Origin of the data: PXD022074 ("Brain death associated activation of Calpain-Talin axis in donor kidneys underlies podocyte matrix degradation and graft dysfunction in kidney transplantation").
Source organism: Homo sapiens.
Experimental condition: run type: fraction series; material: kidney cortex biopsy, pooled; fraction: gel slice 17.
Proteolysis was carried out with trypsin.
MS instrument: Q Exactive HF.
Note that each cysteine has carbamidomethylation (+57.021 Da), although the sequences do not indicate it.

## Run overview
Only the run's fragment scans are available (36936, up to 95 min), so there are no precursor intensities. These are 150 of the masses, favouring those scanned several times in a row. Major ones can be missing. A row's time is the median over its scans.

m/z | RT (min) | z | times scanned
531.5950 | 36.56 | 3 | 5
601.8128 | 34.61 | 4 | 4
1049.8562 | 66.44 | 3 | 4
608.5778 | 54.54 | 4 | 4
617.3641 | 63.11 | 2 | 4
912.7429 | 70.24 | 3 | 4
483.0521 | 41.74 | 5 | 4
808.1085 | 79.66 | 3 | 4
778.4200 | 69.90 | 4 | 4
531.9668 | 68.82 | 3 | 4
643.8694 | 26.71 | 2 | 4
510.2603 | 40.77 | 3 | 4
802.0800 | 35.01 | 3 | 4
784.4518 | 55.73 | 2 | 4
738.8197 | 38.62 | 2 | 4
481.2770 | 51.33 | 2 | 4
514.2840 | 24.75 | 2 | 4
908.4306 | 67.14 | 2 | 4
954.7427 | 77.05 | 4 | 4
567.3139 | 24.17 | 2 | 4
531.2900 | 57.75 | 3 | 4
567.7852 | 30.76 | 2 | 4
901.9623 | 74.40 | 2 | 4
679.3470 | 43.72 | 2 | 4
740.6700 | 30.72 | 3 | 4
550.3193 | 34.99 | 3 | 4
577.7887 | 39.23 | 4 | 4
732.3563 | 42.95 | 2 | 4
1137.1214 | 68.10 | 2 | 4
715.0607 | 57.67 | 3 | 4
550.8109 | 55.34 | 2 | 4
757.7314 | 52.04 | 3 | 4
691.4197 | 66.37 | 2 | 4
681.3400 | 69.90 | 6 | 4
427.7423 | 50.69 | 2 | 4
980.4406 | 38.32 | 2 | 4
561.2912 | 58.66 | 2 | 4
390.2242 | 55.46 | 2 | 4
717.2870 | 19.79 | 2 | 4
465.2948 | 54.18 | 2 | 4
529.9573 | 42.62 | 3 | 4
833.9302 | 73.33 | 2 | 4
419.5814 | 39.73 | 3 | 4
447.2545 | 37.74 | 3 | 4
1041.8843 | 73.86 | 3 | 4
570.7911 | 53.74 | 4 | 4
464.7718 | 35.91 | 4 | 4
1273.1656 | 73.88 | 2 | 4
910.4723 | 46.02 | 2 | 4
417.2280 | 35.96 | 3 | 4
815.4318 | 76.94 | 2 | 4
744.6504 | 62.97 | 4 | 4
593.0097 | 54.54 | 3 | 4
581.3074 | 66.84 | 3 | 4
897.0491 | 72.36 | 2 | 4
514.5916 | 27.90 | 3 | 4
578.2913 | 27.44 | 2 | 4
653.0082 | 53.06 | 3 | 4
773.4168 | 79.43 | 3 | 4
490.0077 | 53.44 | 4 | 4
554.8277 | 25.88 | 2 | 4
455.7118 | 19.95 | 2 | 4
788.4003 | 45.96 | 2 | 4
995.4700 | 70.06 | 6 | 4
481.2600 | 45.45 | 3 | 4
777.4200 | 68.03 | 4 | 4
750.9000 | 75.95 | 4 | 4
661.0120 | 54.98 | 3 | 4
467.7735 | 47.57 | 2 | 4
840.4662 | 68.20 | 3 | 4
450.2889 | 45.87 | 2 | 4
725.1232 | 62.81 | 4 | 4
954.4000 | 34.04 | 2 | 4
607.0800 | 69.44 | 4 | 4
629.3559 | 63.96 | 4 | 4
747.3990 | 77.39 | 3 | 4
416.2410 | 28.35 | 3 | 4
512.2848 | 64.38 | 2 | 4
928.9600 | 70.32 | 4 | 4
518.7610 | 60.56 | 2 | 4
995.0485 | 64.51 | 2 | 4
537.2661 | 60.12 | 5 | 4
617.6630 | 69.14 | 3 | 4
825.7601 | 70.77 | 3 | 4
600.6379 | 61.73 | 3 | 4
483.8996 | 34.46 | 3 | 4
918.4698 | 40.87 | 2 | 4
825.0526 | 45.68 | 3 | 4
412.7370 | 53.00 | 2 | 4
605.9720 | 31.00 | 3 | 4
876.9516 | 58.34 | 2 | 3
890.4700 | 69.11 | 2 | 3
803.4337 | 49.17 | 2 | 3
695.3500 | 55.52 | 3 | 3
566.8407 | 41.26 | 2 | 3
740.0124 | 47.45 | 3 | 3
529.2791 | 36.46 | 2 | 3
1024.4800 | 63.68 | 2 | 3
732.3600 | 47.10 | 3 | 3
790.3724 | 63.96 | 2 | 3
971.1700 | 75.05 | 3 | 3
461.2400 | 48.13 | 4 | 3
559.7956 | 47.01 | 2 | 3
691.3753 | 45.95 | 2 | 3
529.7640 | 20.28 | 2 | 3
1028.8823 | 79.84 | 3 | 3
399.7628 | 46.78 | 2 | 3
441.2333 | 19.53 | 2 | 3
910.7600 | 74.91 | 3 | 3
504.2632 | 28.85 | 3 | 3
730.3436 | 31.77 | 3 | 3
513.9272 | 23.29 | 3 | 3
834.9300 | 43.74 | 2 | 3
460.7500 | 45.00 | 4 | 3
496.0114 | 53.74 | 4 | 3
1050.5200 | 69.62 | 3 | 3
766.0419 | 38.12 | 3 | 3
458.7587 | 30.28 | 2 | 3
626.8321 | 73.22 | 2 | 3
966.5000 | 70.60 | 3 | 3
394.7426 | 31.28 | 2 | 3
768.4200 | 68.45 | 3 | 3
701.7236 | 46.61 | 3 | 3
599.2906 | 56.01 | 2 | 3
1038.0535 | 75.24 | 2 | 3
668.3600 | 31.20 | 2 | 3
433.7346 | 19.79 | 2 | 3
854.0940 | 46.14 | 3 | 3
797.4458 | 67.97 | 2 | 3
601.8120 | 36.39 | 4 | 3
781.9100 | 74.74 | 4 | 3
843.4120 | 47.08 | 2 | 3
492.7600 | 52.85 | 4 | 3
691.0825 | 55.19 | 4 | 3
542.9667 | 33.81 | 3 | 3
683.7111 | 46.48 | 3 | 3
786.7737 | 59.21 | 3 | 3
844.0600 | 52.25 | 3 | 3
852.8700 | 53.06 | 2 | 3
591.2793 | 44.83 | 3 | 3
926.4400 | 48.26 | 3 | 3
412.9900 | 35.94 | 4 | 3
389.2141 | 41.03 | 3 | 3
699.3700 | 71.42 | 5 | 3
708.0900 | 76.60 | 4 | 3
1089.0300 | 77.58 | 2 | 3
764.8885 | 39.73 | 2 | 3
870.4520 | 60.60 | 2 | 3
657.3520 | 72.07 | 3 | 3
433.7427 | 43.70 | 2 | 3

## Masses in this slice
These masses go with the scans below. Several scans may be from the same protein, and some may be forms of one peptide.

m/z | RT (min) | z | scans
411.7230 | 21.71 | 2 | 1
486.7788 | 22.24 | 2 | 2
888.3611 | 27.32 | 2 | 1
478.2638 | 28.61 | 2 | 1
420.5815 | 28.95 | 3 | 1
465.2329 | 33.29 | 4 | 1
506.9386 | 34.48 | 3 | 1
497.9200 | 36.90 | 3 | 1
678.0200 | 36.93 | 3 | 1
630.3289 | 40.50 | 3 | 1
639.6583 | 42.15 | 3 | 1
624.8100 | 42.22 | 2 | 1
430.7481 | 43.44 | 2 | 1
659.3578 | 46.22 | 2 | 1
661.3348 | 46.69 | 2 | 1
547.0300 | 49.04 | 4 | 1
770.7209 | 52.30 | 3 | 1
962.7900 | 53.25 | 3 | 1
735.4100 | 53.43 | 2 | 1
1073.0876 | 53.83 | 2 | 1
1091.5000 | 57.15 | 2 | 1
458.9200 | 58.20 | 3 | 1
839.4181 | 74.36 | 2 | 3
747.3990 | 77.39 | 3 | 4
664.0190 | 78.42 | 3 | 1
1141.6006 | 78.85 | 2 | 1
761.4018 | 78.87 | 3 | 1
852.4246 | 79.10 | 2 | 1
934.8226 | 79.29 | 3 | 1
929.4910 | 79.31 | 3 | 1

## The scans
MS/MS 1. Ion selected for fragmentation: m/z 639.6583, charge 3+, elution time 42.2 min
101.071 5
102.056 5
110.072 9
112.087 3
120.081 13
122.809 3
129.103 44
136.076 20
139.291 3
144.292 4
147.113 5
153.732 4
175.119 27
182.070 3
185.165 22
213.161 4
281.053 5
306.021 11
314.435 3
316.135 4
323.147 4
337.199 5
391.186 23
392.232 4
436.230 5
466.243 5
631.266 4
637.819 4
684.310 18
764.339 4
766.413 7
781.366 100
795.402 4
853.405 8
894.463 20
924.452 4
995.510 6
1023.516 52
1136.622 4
Peptide call: VLS[+27.9949]RPNAQELPSMYQR 0.65 / [+27.9949]-VLSRPNAQELPSMYQR 0.20
Ions assigned (best match):
Q immonium 101.071
E immonium 102.056
R-NH3 immonium 112.087
Y immonium 136.076
y1 175.119
a2 185.165
b2 213.161
internal PSM 316.135
y6 2+ 391.186
y3 466.243
y5 684.310
y6-NH3 764.339
b7 766.413
y6 781.366
y13 2+ 795.402
b8 894.463
b9 1023.516
b10 1136.622

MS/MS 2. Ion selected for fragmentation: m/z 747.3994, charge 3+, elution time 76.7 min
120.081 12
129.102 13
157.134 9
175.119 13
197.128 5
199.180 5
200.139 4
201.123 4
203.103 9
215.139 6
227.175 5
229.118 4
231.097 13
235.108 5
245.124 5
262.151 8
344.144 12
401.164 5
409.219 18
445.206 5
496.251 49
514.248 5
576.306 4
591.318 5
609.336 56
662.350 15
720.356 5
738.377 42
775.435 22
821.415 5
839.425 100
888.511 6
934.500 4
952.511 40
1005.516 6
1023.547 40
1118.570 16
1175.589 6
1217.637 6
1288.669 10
Peptide call: AKDFSLILDDVAITELSFSR 0.98
Ions assigned:
F immonium 120.081
y1 175.119
internal IT-H2O 197.128
internal LI-CO 199.180
b2 200.139
internal SL 201.123
internal TE-CO 203.103
internal IT 215.139
internal LI 227.175
internal LD 229.118
internal TE 231.097
internal FS 235.108
y2-NH3 245.124
y2 262.151
internal LDD 344.144
internal DDVA 401.164
y3 409.219
b4-NH3 445.206
y4 496.251
y5-H2O 591.318
y5 609.336
b6 662.350
y6 738.377
b7 775.435
y7-H2O 821.415
y7 839.425
b8 888.511
y8-H2O 934.500
y8 952.511
y9 1023.547
b10 1118.570
b11 1217.637
b12 1288.669

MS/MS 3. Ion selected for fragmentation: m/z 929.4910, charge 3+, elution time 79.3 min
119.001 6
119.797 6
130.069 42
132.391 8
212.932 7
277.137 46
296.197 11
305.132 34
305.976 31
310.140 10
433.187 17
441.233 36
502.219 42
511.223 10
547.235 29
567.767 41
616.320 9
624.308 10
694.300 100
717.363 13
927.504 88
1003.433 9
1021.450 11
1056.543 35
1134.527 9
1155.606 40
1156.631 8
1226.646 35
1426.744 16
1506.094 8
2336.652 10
Peptide call: [+26.0157]-MFQNFPTELLLSLAVEPLTANFHK 0.85
Ions assigned:
a1 130.069
a2 277.137
b2 305.132
b3 433.187
internal PTEL 441.233
b4 547.235
y5 616.320
b5 694.300
y6 717.363
y8 927.504
b8-H2O 1003.433
b8 1021.450
y9 1056.543
b9 1134.527
y10 1155.606
y11 1226.646
y13 1426.744

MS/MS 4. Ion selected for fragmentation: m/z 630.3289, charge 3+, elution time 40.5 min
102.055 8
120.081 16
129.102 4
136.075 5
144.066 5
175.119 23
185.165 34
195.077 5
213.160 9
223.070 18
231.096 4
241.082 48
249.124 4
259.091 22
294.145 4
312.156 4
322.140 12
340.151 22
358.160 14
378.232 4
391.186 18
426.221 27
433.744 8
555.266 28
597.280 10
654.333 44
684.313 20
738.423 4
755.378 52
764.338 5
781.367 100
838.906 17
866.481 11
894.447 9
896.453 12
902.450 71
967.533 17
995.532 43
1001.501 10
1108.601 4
Peptide call: VLSRPNAQELPSMYQR 0.99
Ions assigned:
E immonium 102.055
Y immonium 136.075
y1 175.119
a2 185.165
b2 213.160
y6 2+ 391.186
b8 2+ 433.744
y4 597.280
y5 684.313
b7 738.423
y6-NH3 764.338
y6 781.367
y14 2+ 838.906
b8 866.481
y7 894.447
a9 967.533
b9 995.532
b10 1108.601

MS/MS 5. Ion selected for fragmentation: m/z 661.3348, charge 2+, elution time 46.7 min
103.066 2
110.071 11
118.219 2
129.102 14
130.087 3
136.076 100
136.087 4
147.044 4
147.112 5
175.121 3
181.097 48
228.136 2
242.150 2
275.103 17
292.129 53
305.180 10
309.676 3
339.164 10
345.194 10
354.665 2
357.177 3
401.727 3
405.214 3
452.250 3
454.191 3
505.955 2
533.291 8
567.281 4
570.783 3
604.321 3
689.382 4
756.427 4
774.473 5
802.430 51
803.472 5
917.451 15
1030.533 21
Peptide call: YQLDPTAS[+27.9949]ISAK 0.85
Ions assigned:
y1-H2O 129.102
y1-NH3 130.087
Y immonium 136.076
y1 147.112
internal QL 242.150
b2-NH3 275.103
b2 292.129
y3 305.180
internal QLD 357.177
y8 2+ 401.727
b3 405.214
y5 533.291
y6 604.321
y8 802.430
y9 917.451
y10 1030.533

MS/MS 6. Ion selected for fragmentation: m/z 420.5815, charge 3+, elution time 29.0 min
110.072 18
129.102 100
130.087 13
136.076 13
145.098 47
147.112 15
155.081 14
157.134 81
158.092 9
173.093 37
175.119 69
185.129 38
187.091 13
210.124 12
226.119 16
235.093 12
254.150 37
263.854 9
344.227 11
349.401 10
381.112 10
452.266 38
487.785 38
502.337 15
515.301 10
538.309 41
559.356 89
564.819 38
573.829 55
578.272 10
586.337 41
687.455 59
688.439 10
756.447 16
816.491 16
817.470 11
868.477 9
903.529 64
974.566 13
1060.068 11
Peptide call: IATASEKGTLIR 0.99
Ions assigned:
internal AT-CO 145.098
internal AT-H2O 155.081
a2 157.134
y1-NH3 158.092
internal AT 173.093
y1 175.119
b2 185.129
y6 2+ 344.227
y8 2+ 452.266
y9 2+ 487.785
y4 502.337
y10 2+ 538.309
y5 559.356
y11-H2O 2+ 564.819
y11 2+ 573.829
y6 687.455
y7 816.491
y8 903.529
y9 974.566

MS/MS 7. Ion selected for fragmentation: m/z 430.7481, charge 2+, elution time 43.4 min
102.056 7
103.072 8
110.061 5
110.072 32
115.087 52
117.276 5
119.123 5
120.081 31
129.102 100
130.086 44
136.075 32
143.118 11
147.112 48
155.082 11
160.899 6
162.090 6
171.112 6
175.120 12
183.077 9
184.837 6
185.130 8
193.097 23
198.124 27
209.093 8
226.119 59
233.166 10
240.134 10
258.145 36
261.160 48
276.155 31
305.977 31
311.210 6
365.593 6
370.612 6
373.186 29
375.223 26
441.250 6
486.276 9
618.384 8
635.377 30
Peptide call: [+26.0157]-AQFLVEK 0.85
Ions assigned:
E immonium 102.056
F immonium 120.081
y1-H2O 129.102
y1-NH3 130.086
y1 147.112
a2 198.124
b2-NH3 209.093
b2 226.119
internal FL-CO 233.166
y2-H2O 258.145
internal FL 261.160
y2 276.155
b3 373.186
y3 375.223
b4 486.276
y5 635.377

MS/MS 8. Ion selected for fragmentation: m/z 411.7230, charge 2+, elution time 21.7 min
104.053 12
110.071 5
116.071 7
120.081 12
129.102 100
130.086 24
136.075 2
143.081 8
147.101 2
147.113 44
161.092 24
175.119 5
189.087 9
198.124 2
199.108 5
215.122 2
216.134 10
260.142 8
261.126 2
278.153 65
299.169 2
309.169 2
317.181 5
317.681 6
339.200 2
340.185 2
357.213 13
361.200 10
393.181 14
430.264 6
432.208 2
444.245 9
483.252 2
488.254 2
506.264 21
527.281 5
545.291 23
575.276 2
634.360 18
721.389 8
Peptide call: TSKIDMK 0.99
Ions assigned:
M immonium 104.053
y1-H2O 129.102
y1-NH3 130.086
y1 147.113
a2 161.092
b2 189.087
internal SK-H2O 198.124
internal SK 216.134
y2-H2O 260.142
y2-NH3 261.126
y2 278.153
b3-H2O 299.169
y5-NH3 2+ 309.169
b3 317.181
y5 2+ 317.681
internal KID 357.213
y6 2+ 361.200
y3 393.181
b4 430.264
internal SKID 444.245
y4-H2O 488.254
y4 506.264
b5-H2O 527.281
b5 545.291
y5 634.360
y6 721.389

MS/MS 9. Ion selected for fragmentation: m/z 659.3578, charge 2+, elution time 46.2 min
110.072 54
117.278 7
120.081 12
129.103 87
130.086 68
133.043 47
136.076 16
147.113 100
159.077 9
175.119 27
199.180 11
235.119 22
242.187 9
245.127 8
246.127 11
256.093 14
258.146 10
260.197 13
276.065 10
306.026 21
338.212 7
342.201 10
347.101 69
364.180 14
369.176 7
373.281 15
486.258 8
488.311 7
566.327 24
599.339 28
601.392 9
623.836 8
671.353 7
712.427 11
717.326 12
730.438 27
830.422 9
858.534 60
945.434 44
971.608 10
Peptide call: ADCIKEIDLLK 0.99
Ions assigned:
y1-H2O 129.103
y1-NH3 130.086
C(cam) immonium 133.043
y1 147.113
a2 159.077
y2-H2O 242.187
internal KE 258.146
y2 260.197
internal DC 276.065
internal IDL 342.201
b3 347.101
y3 373.281
internal KEID 486.258
y4 488.311
y9 2+ 566.327
y5 601.392
y10 2+ 623.836
y6-H2O 712.427
b6 717.326
y6 730.438
b7 830.422
y7 858.534
b8 945.434
y8 971.608

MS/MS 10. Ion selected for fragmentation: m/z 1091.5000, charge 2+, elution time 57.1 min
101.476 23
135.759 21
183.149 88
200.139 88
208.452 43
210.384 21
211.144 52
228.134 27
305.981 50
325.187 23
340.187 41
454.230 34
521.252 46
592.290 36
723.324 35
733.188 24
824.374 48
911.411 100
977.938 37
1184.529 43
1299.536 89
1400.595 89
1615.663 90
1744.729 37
Peptide call: NLPIENTTDCLSTMASVCR 0.99
Ions assigned:
internal LP-CO 183.149
a2 200.139
internal LP 211.144
b2 228.134
b3 325.187
internal PIE 340.187
internal PIEN 454.230
y4 521.252
y5 592.290
y6 723.324
y7 824.374
y8 911.411
y17 2+ 977.938
y10 1184.529
y11 1299.536
y12 1400.595
y14 1615.663
y15 1744.729

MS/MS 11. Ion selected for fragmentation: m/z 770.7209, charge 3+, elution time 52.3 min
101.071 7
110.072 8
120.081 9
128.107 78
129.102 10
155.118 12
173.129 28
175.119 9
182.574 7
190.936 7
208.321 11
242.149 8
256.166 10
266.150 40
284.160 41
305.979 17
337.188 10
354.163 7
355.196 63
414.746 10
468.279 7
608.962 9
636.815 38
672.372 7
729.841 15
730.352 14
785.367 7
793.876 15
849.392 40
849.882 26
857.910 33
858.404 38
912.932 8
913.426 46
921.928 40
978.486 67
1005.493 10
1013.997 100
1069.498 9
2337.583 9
Peptide call: [+42.0106]-IQALQQQADEAEDRAQGLQR 0.80
Ions assigned:
Q immonium 101.071
a1 128.107
y1 175.119
internal LQ 242.149
a2 256.166
b2-H2O 266.150
b2 284.160
b3-H2O 337.188
b3 355.196
y7 2+ 414.746
b4 468.279
y11 2+ 636.815
y6 672.372
y13 2+ 729.841
y14-NH3 2+ 785.367
y14 2+ 793.876
y15-NH3 2+ 849.392
y15 2+ 857.910
y15 2+ isotope 858.404
y16-H2O 2+ 912.932
y16-NH3 2+ 913.426
y16 2+ 921.928
y17 2+ 978.486
y18-NH3 2+ 1005.493
y18 2+ 1013.997
y19-NH3 2+ 1069.498

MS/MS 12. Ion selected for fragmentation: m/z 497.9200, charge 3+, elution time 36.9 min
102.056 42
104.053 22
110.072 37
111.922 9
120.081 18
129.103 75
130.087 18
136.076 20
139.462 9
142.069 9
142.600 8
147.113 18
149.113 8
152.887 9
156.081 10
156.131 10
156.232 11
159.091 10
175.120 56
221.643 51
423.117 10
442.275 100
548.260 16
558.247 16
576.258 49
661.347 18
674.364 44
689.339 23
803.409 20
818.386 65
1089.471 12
Peptide call: SRMNSLEMTPAVR 0.90
Ions assigned:
E immonium 102.056
M immonium 104.053
y1 175.120
y4 2+ 221.643
y4 442.275
a5 548.260
b5-H2O 558.247
b5 576.258
a6 661.347
y6 674.364
b6 689.339
y7 803.409
b7 818.386

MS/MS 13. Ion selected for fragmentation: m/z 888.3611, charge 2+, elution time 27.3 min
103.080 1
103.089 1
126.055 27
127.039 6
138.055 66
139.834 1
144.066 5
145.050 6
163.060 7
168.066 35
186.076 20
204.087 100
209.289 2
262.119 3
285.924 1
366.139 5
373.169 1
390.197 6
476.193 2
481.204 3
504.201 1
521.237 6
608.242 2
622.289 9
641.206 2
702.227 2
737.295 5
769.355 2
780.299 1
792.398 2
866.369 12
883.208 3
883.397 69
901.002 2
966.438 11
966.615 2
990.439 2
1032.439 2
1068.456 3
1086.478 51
Peptide call: N[+892.3172]FTMNEK 0.90
Ions assigned:
oxonium HexNAc fragment 138.055
oxonium HexNAc fragment 144.066
oxonium HexNAc-2H2O 168.066
oxonium HexNAc-H2O 186.076
oxonium HexNAc 204.087
b2 262.119
oxonium HexHexNAc 366.139
y3-NH3 373.169
y3 390.197
b4-H2O 476.193
y4 521.237
b5 608.242
y5 622.289
b6 737.295
y6 769.355
Y0 883.397
Y1 1086.478

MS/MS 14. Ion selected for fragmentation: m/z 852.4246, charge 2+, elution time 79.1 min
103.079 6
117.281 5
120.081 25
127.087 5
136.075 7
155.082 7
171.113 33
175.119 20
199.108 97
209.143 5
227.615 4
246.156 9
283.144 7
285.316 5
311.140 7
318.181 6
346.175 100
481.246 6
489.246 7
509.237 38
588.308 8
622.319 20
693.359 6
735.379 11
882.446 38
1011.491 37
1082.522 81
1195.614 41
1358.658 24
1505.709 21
Peptide call: [+26.0157]-TAFYLAEFFVNEAR 0.90
Ions assigned:
F immonium 120.081
Y immonium 136.075
a2 171.113
y1 175.119
b2 199.108
y2 246.156
internal FY-CO 283.144
internal FY 311.140
a3 318.181
b3 346.175
a4 481.246
y4 489.246
b4 509.237
y5 588.308
b5 622.319
b6 693.359
y6 735.379
y7 882.446
y8 1011.491
y9 1082.522
y10 1195.614
y11 1358.658

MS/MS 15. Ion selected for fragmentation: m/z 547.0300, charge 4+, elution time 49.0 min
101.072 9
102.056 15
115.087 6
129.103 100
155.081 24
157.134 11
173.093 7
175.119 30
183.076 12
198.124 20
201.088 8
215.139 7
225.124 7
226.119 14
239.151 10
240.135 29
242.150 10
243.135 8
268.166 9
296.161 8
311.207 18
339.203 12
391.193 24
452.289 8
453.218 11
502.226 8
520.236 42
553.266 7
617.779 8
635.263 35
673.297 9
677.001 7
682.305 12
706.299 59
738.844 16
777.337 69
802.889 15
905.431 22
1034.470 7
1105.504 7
Peptide call: LATALQ[-17.0265]KLEEAEKAADESER 0.75
Ions assigned:
E immonium 102.056
internal AT-H2O 155.081
a2 157.134
internal AT 173.093
y1 175.119
internal EA-H2O 183.076
internal EA 201.088
internal LE-CO 215.139
internal LQ[-17.0265] 225.124
internal Q[-17.0265]K 240.135
internal LE 243.135
b3-H2O 268.166
internal ALQ[-17.0265] 296.161
b4-H2O 339.203
y3 391.193
b5-H2O 452.289
y8 2+ 453.218
y4-H2O 502.226
y4 520.236
y10 2+ 553.266
y11 2+ 617.779
y5 635.263
y12-H2O 2+ 673.297
y12 2+ 682.305
y6 706.299
y13 2+ 738.844
y7 777.337
y14 2+ 802.889
y8 905.431
y9 1034.470
y10 1105.504

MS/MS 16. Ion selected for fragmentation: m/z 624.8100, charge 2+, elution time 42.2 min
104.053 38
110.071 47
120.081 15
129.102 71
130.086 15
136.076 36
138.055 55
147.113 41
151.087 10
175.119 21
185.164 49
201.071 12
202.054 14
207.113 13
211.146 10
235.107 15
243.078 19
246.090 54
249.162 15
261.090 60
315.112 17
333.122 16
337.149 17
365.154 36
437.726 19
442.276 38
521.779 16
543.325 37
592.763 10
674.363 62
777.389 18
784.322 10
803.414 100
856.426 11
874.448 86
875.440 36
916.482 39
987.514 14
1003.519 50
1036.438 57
Against scan 12, this peptide measures about 243.13 Da lighter. The peaks in common include that scan's y1, y4, y6 and y7. Shifted by that mass: scan 12's b5 to 333.122 (b3 here).
Peptide call: MNSLEMTPAVR 0.99
Ions assigned:
M immonium 104.053
y1 175.119
b2 246.090
b3-H2O 315.112
b3 333.122
y4 442.276
y5 543.325
y6 674.363
y7 803.414
y8 916.482
y9 1003.519

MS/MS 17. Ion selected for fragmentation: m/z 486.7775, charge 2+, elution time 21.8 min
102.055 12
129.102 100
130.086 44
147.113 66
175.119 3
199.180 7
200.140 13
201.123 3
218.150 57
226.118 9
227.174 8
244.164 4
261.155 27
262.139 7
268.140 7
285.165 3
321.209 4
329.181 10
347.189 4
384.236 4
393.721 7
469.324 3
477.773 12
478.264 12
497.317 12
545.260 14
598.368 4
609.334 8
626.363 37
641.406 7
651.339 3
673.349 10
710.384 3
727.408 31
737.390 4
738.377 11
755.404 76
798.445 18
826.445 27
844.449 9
Peptide call: QRVIEEAK 0.99
Ions assigned:
E immonium 102.055
y1-H2O 129.102
y1-NH3 130.086
y1 147.113
y2-H2O 200.140
y2-NH3 201.123
y2 218.150
b2-NH3 268.140
b2 285.165
y3-H2O 329.181
y3 347.189
b3 384.236
a4 469.324
parent-H2O 2+ 477.773
parent-NH3 2+ 478.264
b4 497.317
a5 598.368
b5-NH3 609.334
b5 626.363
a6 727.408
b6-H2O 737.390
b6-NH3 738.377
b6 755.404
a7 798.445
b7 826.445

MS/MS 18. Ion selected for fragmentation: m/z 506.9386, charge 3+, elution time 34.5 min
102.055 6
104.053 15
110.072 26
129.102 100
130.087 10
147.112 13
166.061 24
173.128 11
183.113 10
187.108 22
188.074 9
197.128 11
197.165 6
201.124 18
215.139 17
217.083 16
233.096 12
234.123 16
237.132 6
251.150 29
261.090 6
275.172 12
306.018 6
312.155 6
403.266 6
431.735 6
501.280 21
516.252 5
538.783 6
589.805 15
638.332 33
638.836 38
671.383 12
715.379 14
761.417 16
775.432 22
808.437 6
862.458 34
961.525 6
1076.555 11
Peptide call: LSEIDVSSEGVKGAK 0.99
Ions assigned:
E immonium 102.055
y1-H2O 129.102
y1-NH3 130.087
y1 147.112
a2 173.128
b2-H2O 183.113
b2 201.124
y3 275.172
b3-H2O 312.155
y4 403.266
y9 2+ 431.735
y11 2+ 538.783
y8 775.432
y9 862.458
y10 961.525
y11 1076.555

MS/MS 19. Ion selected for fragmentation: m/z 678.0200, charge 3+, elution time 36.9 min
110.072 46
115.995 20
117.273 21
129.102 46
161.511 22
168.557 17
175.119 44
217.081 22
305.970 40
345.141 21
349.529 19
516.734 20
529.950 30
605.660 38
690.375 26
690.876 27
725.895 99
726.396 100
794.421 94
Peptide call: TDAGVHALSNAAHLDVQRR at M+1 0.90
Ions assigned:
H immonium 110.072
y1 175.119
b2 217.081
b4 345.141
y17 3+ 605.660
y12 2+ 690.375
y12 2+ isotope 690.876
y13 2+ 725.895
y13 2+ isotope 726.396
y14 2+ 794.421

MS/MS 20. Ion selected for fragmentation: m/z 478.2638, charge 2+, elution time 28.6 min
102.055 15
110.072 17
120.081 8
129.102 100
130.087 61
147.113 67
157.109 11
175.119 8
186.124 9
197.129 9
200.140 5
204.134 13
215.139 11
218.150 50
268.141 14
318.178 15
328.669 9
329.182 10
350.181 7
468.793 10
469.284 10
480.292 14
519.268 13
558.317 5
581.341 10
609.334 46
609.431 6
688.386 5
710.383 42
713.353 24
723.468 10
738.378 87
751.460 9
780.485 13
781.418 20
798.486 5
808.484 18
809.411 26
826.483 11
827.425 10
Against scan 17, this peptide measures about 17.03 Da lighter. Recurring here: that scan's y1 and y2. Shifted by that mass: scan 17's b2 to 268.141, b4 to 480.292, b5 to 609.334, b6 to 738.378, b7 to 809.411.
Peptide call: [-17.0265]-QRVIEEAK 0.99
Ions assigned:
E immonium 102.055
y1-H2O 129.102
y1-NH3 130.087
y1 147.113
y2-H2O 200.140
y2 218.150
b2 268.141
y3-H2O 329.182
b3-NH3 350.181
b4 480.292
a5 581.341
b5 609.334
y6 688.386
a6 710.383
b6 738.378
a7 781.418
b7 809.411
y7-H2O 826.483

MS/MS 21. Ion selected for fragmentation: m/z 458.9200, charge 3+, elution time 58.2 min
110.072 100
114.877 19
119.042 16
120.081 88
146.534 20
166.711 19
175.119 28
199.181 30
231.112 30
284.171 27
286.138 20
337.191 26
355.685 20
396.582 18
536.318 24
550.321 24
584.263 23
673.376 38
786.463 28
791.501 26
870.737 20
Peptide call: QFAEILHFTLR 0.90
Ions assigned:
H immonium 110.072
F immonium 120.081
y1 175.119
y5 2+ 337.191
y4 536.318
y9 2+ 550.321
y5 673.376
y6 786.463

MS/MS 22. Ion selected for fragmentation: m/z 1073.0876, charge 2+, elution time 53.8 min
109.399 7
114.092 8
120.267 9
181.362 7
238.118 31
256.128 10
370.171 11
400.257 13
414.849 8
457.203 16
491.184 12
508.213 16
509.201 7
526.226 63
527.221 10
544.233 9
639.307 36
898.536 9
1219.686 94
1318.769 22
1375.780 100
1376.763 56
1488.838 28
Peptide call: [+42.0106]-VNNSSLIGVGYTQTLRPGVK 0.90
Ions assigned:
a1 114.092
b2-H2O 238.118
b2 256.128
b3 370.171
y4 400.257
b4 457.203
b5-H2O 526.226
b5 544.233
b6-H2O 639.307
y8 898.536
y11 1219.686
y12 1318.769
y13 1375.780
y14 1488.838

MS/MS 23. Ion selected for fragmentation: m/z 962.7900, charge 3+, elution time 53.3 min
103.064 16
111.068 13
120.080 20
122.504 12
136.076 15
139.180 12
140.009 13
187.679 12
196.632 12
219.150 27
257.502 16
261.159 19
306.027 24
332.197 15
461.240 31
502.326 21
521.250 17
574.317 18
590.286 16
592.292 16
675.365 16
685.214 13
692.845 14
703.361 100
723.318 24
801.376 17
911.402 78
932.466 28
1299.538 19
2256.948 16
Against scan 10, the neutral mass is about 704.36 Da heavier. Recurring here: that scan's y4, y5, y6, y8 and y11.
Peptide call: FVSENKNLPIENTTDCLSTMASVCR 0.90
Ions assigned:
F immonium 120.080
a2 219.150
y4 521.250
y5 592.292
y6 723.318
b7-H2O 801.376
y8 911.402
b8 932.466
y11 1299.538

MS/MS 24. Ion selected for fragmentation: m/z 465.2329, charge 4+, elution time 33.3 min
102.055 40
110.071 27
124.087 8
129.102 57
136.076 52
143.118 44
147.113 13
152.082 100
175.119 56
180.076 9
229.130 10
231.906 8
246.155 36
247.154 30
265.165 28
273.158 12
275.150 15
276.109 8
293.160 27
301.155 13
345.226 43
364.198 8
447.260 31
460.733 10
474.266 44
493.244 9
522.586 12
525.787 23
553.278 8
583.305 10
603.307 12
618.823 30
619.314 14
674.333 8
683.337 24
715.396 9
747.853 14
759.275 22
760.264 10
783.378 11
Peptide call: [+42.0106]-HIAEEADRKYEEVAR 0.85
Ions assigned:
E immonium 102.055
H immonium 110.071
Y immonium 136.076
a1 152.082
y1 175.119
b1 180.076
y2-NH3 229.130
y2 246.155
a2 265.165
b2-H2O 275.150
b2 293.160
y3 345.226
b3 364.198
parent-H2O 4+ 460.733
y4 474.266
b4 493.244
y13 3+ 522.586
y8 2+ 525.787
y9 2+ 583.305
y5 603.307
y10 2+ 618.823
y11-H2O 2+ 674.333
y11 2+ 683.337
y12 2+ 747.853
y13 2+ 783.378

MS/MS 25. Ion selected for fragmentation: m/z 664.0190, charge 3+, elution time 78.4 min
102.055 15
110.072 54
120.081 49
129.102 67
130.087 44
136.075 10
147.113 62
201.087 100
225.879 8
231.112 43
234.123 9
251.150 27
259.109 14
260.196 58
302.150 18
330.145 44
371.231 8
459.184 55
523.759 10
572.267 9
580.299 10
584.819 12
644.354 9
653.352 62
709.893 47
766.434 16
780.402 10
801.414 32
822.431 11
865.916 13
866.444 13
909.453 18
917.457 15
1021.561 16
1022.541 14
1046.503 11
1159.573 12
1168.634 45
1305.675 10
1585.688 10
Peptide call: [-17.0265]-QFAEILHFTLRFDELK 0.99
Ions assigned:
E immonium 102.055
H immonium 110.072
F immonium 120.081
y1-H2O 129.102
y1-NH3 130.087
y1 147.113
internal AE 201.087
a2 231.112
internal LH 251.150
b2 259.109
y2 260.196
a3 302.150
b3 330.145
y3-H2O 371.231
b4 459.184
b5 572.267
y9 2+ 584.819
y10-H2O 2+ 644.354
y10 2+ 653.352
y11 2+ 709.893
y12 2+ 766.434
b13 2+ 801.414
y13-NH3 2+ 822.431
b14 2+ 865.916
y8 1021.561
y9 1168.634
y10 1305.675

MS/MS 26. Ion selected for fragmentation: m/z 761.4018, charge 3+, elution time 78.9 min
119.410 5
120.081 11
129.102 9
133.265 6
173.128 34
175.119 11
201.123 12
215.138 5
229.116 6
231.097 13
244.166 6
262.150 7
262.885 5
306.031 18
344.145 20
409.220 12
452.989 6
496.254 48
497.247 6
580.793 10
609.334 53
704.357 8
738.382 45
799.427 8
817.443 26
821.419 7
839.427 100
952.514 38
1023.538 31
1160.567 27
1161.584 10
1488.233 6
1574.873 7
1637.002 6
Against scan 2, this peptide measures about 42.01 Da heavier. The peaks in common include scan 2's y2, y3, y4, y5, y6, y7, y8 and y9. Shifted by that mass: that scan's b6 to 704.357, b7 to 817.443, b10 to 1160.567.
Peptide call: [+42.0106]-AKDFSLILDDVAITELSFSR 0.70
Ions assigned:
F immonium 120.081
internal SL-CO 173.128
y1 175.119
internal SL 201.123
internal IT 215.138
internal LD 229.116
internal TE 231.097
y2 262.150
internal LDD 344.145
y3 409.220
y4 496.254
b10 2+ 580.793
y5 609.334
b6 704.357
y6 738.382
b7-H2O 799.427
b7 817.443
y7-H2O 821.419
y7 839.427
y8 952.514
y9 1023.538
b10 1160.567

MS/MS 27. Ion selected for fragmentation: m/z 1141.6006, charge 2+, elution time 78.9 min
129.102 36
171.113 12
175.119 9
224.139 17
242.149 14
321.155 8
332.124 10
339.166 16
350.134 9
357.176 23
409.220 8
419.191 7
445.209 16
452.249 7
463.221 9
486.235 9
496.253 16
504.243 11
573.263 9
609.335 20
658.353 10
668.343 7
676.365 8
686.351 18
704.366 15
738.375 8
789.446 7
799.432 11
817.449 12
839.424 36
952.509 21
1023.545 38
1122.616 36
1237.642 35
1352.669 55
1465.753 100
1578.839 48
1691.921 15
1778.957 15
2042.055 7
Relative to scan 2, this peptide measures about 42.01 Da heavier. Shared peaks include scan 2's y1, y3, y4, y5, y6, y7, y8 and y9. Shifted by that mass: that scan's b2 to 242.149, b6 to 704.366, b7 to 817.449.
Peptide call: AK[+42.0106]DFSLILDDVAITELSFSR 0.50 / [+42.0106]-AKDFSLILDDVAITELSFSR 0.40
Ions assigned (best match):
internal VA 171.113
y1 175.119
b2-H2O 224.139
b2 242.149
internal DFS-H2O 332.124
b3-H2O 339.166
internal DFS 350.134
b3 357.176
y3 409.220
internal DFSL 463.221
b4-H2O 486.235
y4 496.253
b4 504.243
b5-H2O 573.263
y5 609.335
a6 676.365
b6-H2O 686.351
b6 704.366
y6 738.375
a7 789.446
b7-H2O 799.432
b7 817.449
y7 839.424
y8 952.509
y9 1023.545
y10 1122.616
y11 1237.642
y12 1352.669
y13 1465.753
y14 1578.839
y15 1691.921
y16 1778.957

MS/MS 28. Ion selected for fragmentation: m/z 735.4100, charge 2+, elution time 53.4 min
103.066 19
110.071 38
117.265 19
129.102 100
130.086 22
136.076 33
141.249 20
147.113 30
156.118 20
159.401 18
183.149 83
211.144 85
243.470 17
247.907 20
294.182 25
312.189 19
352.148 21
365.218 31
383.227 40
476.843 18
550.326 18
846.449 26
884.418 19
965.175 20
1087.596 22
Peptide call: [+26.0157]-LATALQKLEEAEK 0.40
Ions assigned:
y1-H2O 129.102
y1-NH3 130.086
y1 147.113
a2 183.149
b2 211.144
b3-H2O 294.182
b3 312.189
b4-H2O 365.218
b4 383.227
y7 846.449
y9 1087.596

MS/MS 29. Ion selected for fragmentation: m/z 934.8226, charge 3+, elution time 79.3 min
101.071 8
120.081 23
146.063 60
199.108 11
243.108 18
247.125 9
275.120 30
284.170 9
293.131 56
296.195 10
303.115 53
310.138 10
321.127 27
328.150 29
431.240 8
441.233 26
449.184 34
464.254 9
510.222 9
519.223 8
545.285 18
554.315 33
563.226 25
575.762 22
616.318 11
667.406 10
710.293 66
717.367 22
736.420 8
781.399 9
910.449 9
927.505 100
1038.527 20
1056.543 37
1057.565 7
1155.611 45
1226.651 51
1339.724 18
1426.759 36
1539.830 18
Compared with scan 3, this peptide measures about 15.99 Da heavier. The peaks in common include that scan's y5, y6, y8, y9, y10, y11 and y13. Moved by the same mass: that scan's b2 to 321.127, b3 to 449.184, b4 to 563.226, b5 to 710.293.
Peptide call: [+42.0106]-MFQNFPTELLLSLAVEPLTANFHK 0.85
Ions assigned:
Q immonium 101.071
F immonium 120.081
a1 146.063
internal PT 199.108
internal QN 243.108
y2 284.170
a2 293.131
b2-H2O 303.115
internal PTE-H2O 310.138
b2 321.127
internal PTE 328.150
y3 431.240
internal PTEL 441.233
b3 449.184
y8 2+ 464.254
y4 545.285
internal PTELL 554.315
b4 563.226
y5 616.318
b5 710.293
y6 717.367
y8 927.505
y9-H2O 1038.527
y9 1056.543
y10 1155.611
y11 1226.651
y12 1339.724
y13 1426.759
y14 1539.830

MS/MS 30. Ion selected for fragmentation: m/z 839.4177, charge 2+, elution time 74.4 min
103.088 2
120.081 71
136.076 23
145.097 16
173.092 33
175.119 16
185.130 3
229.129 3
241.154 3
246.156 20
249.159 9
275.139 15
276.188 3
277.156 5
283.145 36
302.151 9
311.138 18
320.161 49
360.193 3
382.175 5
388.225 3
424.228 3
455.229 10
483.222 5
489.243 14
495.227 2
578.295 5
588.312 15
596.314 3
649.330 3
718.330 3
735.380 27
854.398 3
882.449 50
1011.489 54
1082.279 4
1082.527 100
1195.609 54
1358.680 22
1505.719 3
Compared with scan 14, the neutral mass is about 26.01 Da lighter. The peaks in common include that scan's y4, y5, y6, y7, y8, y9, y10 and y11. Shifted by that mass: scan 14's b2 to 173.092, b3 to 320.161, b4 to 483.222, b5 to 596.314.
Peptide call: TAFYLAEFFVNEAR 0.99
Ions assigned:
F immonium 120.081
Y immonium 136.076
a2 145.097
b2 173.092
y1 175.119
internal LA 185.130
y2-NH3 229.129
y2 246.156
internal YL-CO 249.159
internal YL 277.156
internal FY-CO 283.145
b3-H2O 302.151
internal FY 311.138
b3 320.161
internal AFY 382.175
a4 455.229
b4 483.222
y4 489.243
internal AEFF 495.227
b5-H2O 578.295
y5 588.312
b5 596.314
b6-H2O 649.330
y6 735.380
y7 882.449
y8 1011.489
y9 1082.527
y10 1195.609
y11 1358.680

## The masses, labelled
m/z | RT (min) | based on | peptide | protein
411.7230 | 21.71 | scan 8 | TSKIDMK | CYRIB (or a close relative)
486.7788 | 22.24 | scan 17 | QRVIEEAK | HMOX1
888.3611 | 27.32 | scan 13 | N[+892.3172]FTMNEK | GGH
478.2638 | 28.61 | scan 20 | [-17.0265]-QRVIEEAK | HMOX1
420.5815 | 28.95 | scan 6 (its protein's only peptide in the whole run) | IATASEKGTLIR | WDR45B (rests on one peptide)
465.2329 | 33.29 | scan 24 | [+42.0106]-HIAEEADRKYEEVAR | TPM4 (or a close relative)
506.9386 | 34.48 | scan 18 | LSEIDVSSEGVKGAK | EFHD2
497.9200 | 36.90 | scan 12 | SRMNSLEMTPAVR | HMOX1
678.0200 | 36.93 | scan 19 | TDAGVHALSNAAHLDVQRR at M+1 | PUSL1
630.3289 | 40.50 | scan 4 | VLSRPNAQELPSMYQR | PHB2
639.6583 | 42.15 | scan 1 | VLS[+27.9949]RPNAQELPSMYQR (site uncertain) | PHB2
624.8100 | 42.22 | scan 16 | MNSLEMTPAVR | HMOX1
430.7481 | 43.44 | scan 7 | [+26.0157]-AQFLVEK | PHB2
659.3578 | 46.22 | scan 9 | ADCIKEIDLLK | NEK7
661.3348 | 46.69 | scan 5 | YQLDPTAS[+27.9949]ISAK | VDAC2
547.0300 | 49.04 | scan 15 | LATALQ[-17.0265]KLEEAEKAADESER (uncertain) | TPM4 (or a close relative), if the peptide is right
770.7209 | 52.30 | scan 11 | [+42.0106]-IQALQQQADEAEDRAQGLQR (uncertain) | TPM4, if the peptide is right
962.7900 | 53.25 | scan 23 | FVSENKNLPIENTTDCLSTMASVCR | CYRIB
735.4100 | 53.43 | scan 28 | [+26.0157]-LATALQKLEEAEK (only a guess) | TPM4 (or a close relative), if the peptide is right
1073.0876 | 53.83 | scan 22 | [+42.0106]-VNNSSLIGVGYTQTLRPGVK | VDAC2
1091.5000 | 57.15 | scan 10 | NLPIENTTDCLSTMASVCR | CYRIB
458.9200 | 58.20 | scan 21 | QFAEILHFTLR | CYRIB
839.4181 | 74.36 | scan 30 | TAFYLAEFFVNEAR | GGH
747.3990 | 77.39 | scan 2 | AKDFSLILDDVAITELSFSR | PHB2
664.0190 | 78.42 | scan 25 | [-17.0265]-QFAEILHFTLRFDELK | CYRIB
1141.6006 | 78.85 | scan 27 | AK[+42.0106]DFSLILDDVAITELSFSR (site uncertain) | PHB2
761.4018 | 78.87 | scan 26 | [+42.0106]-AKDFSLILDDVAITELSFSR (uncertain) | PHB2, if the peptide is right
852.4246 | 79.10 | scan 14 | [+26.0157]-TAFYLAEFFVNEAR | GGH
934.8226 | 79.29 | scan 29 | [+42.0106]-MFQNFPTELLLSLAVEPLTANFHK | GGH
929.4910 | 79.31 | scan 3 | [+26.0157]-MFQNFPTELLLSLAVEPLTANFHK | GGH

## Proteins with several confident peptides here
- Scans 1, 2, 4, 7 and 27: 3 peptides of Prohibitin-2 (PHB2, Q99623). These scans cover residues 108-123, 172-191 and 210-216 of its 299 residues. Scan 26 may belong here too.
- Scans 3, 13, 14, 29 and 30: 3 peptides of Gamma-glutamyl hydrolase (GGH, Q92820). These scans cover residues 173-196, 203-209 and 267-280 of its 318 residues.
- Scans 5 and 22: 2 peptides of Non-selective voltage-gated ion channel VDAC2 (VDAC2, P45880). These scans cover residues 236-267 of its 294 residues.
- Scans 8, 10, 21, 23 and 25: 5 peptides of CYFIP-related Rac1 interactor B (CYRIB, Q9NUQ9). These scans cover residues 131-146, 208-232 and 276-282 of its 324 residues. 1 of the peptides could also come from a close relative.
- Scans 12, 16, 17 and 20: 3 peptides of Heme oxygenase 1 (HMOX1, P09601). These scans cover residues 184-204 of its 288 residues.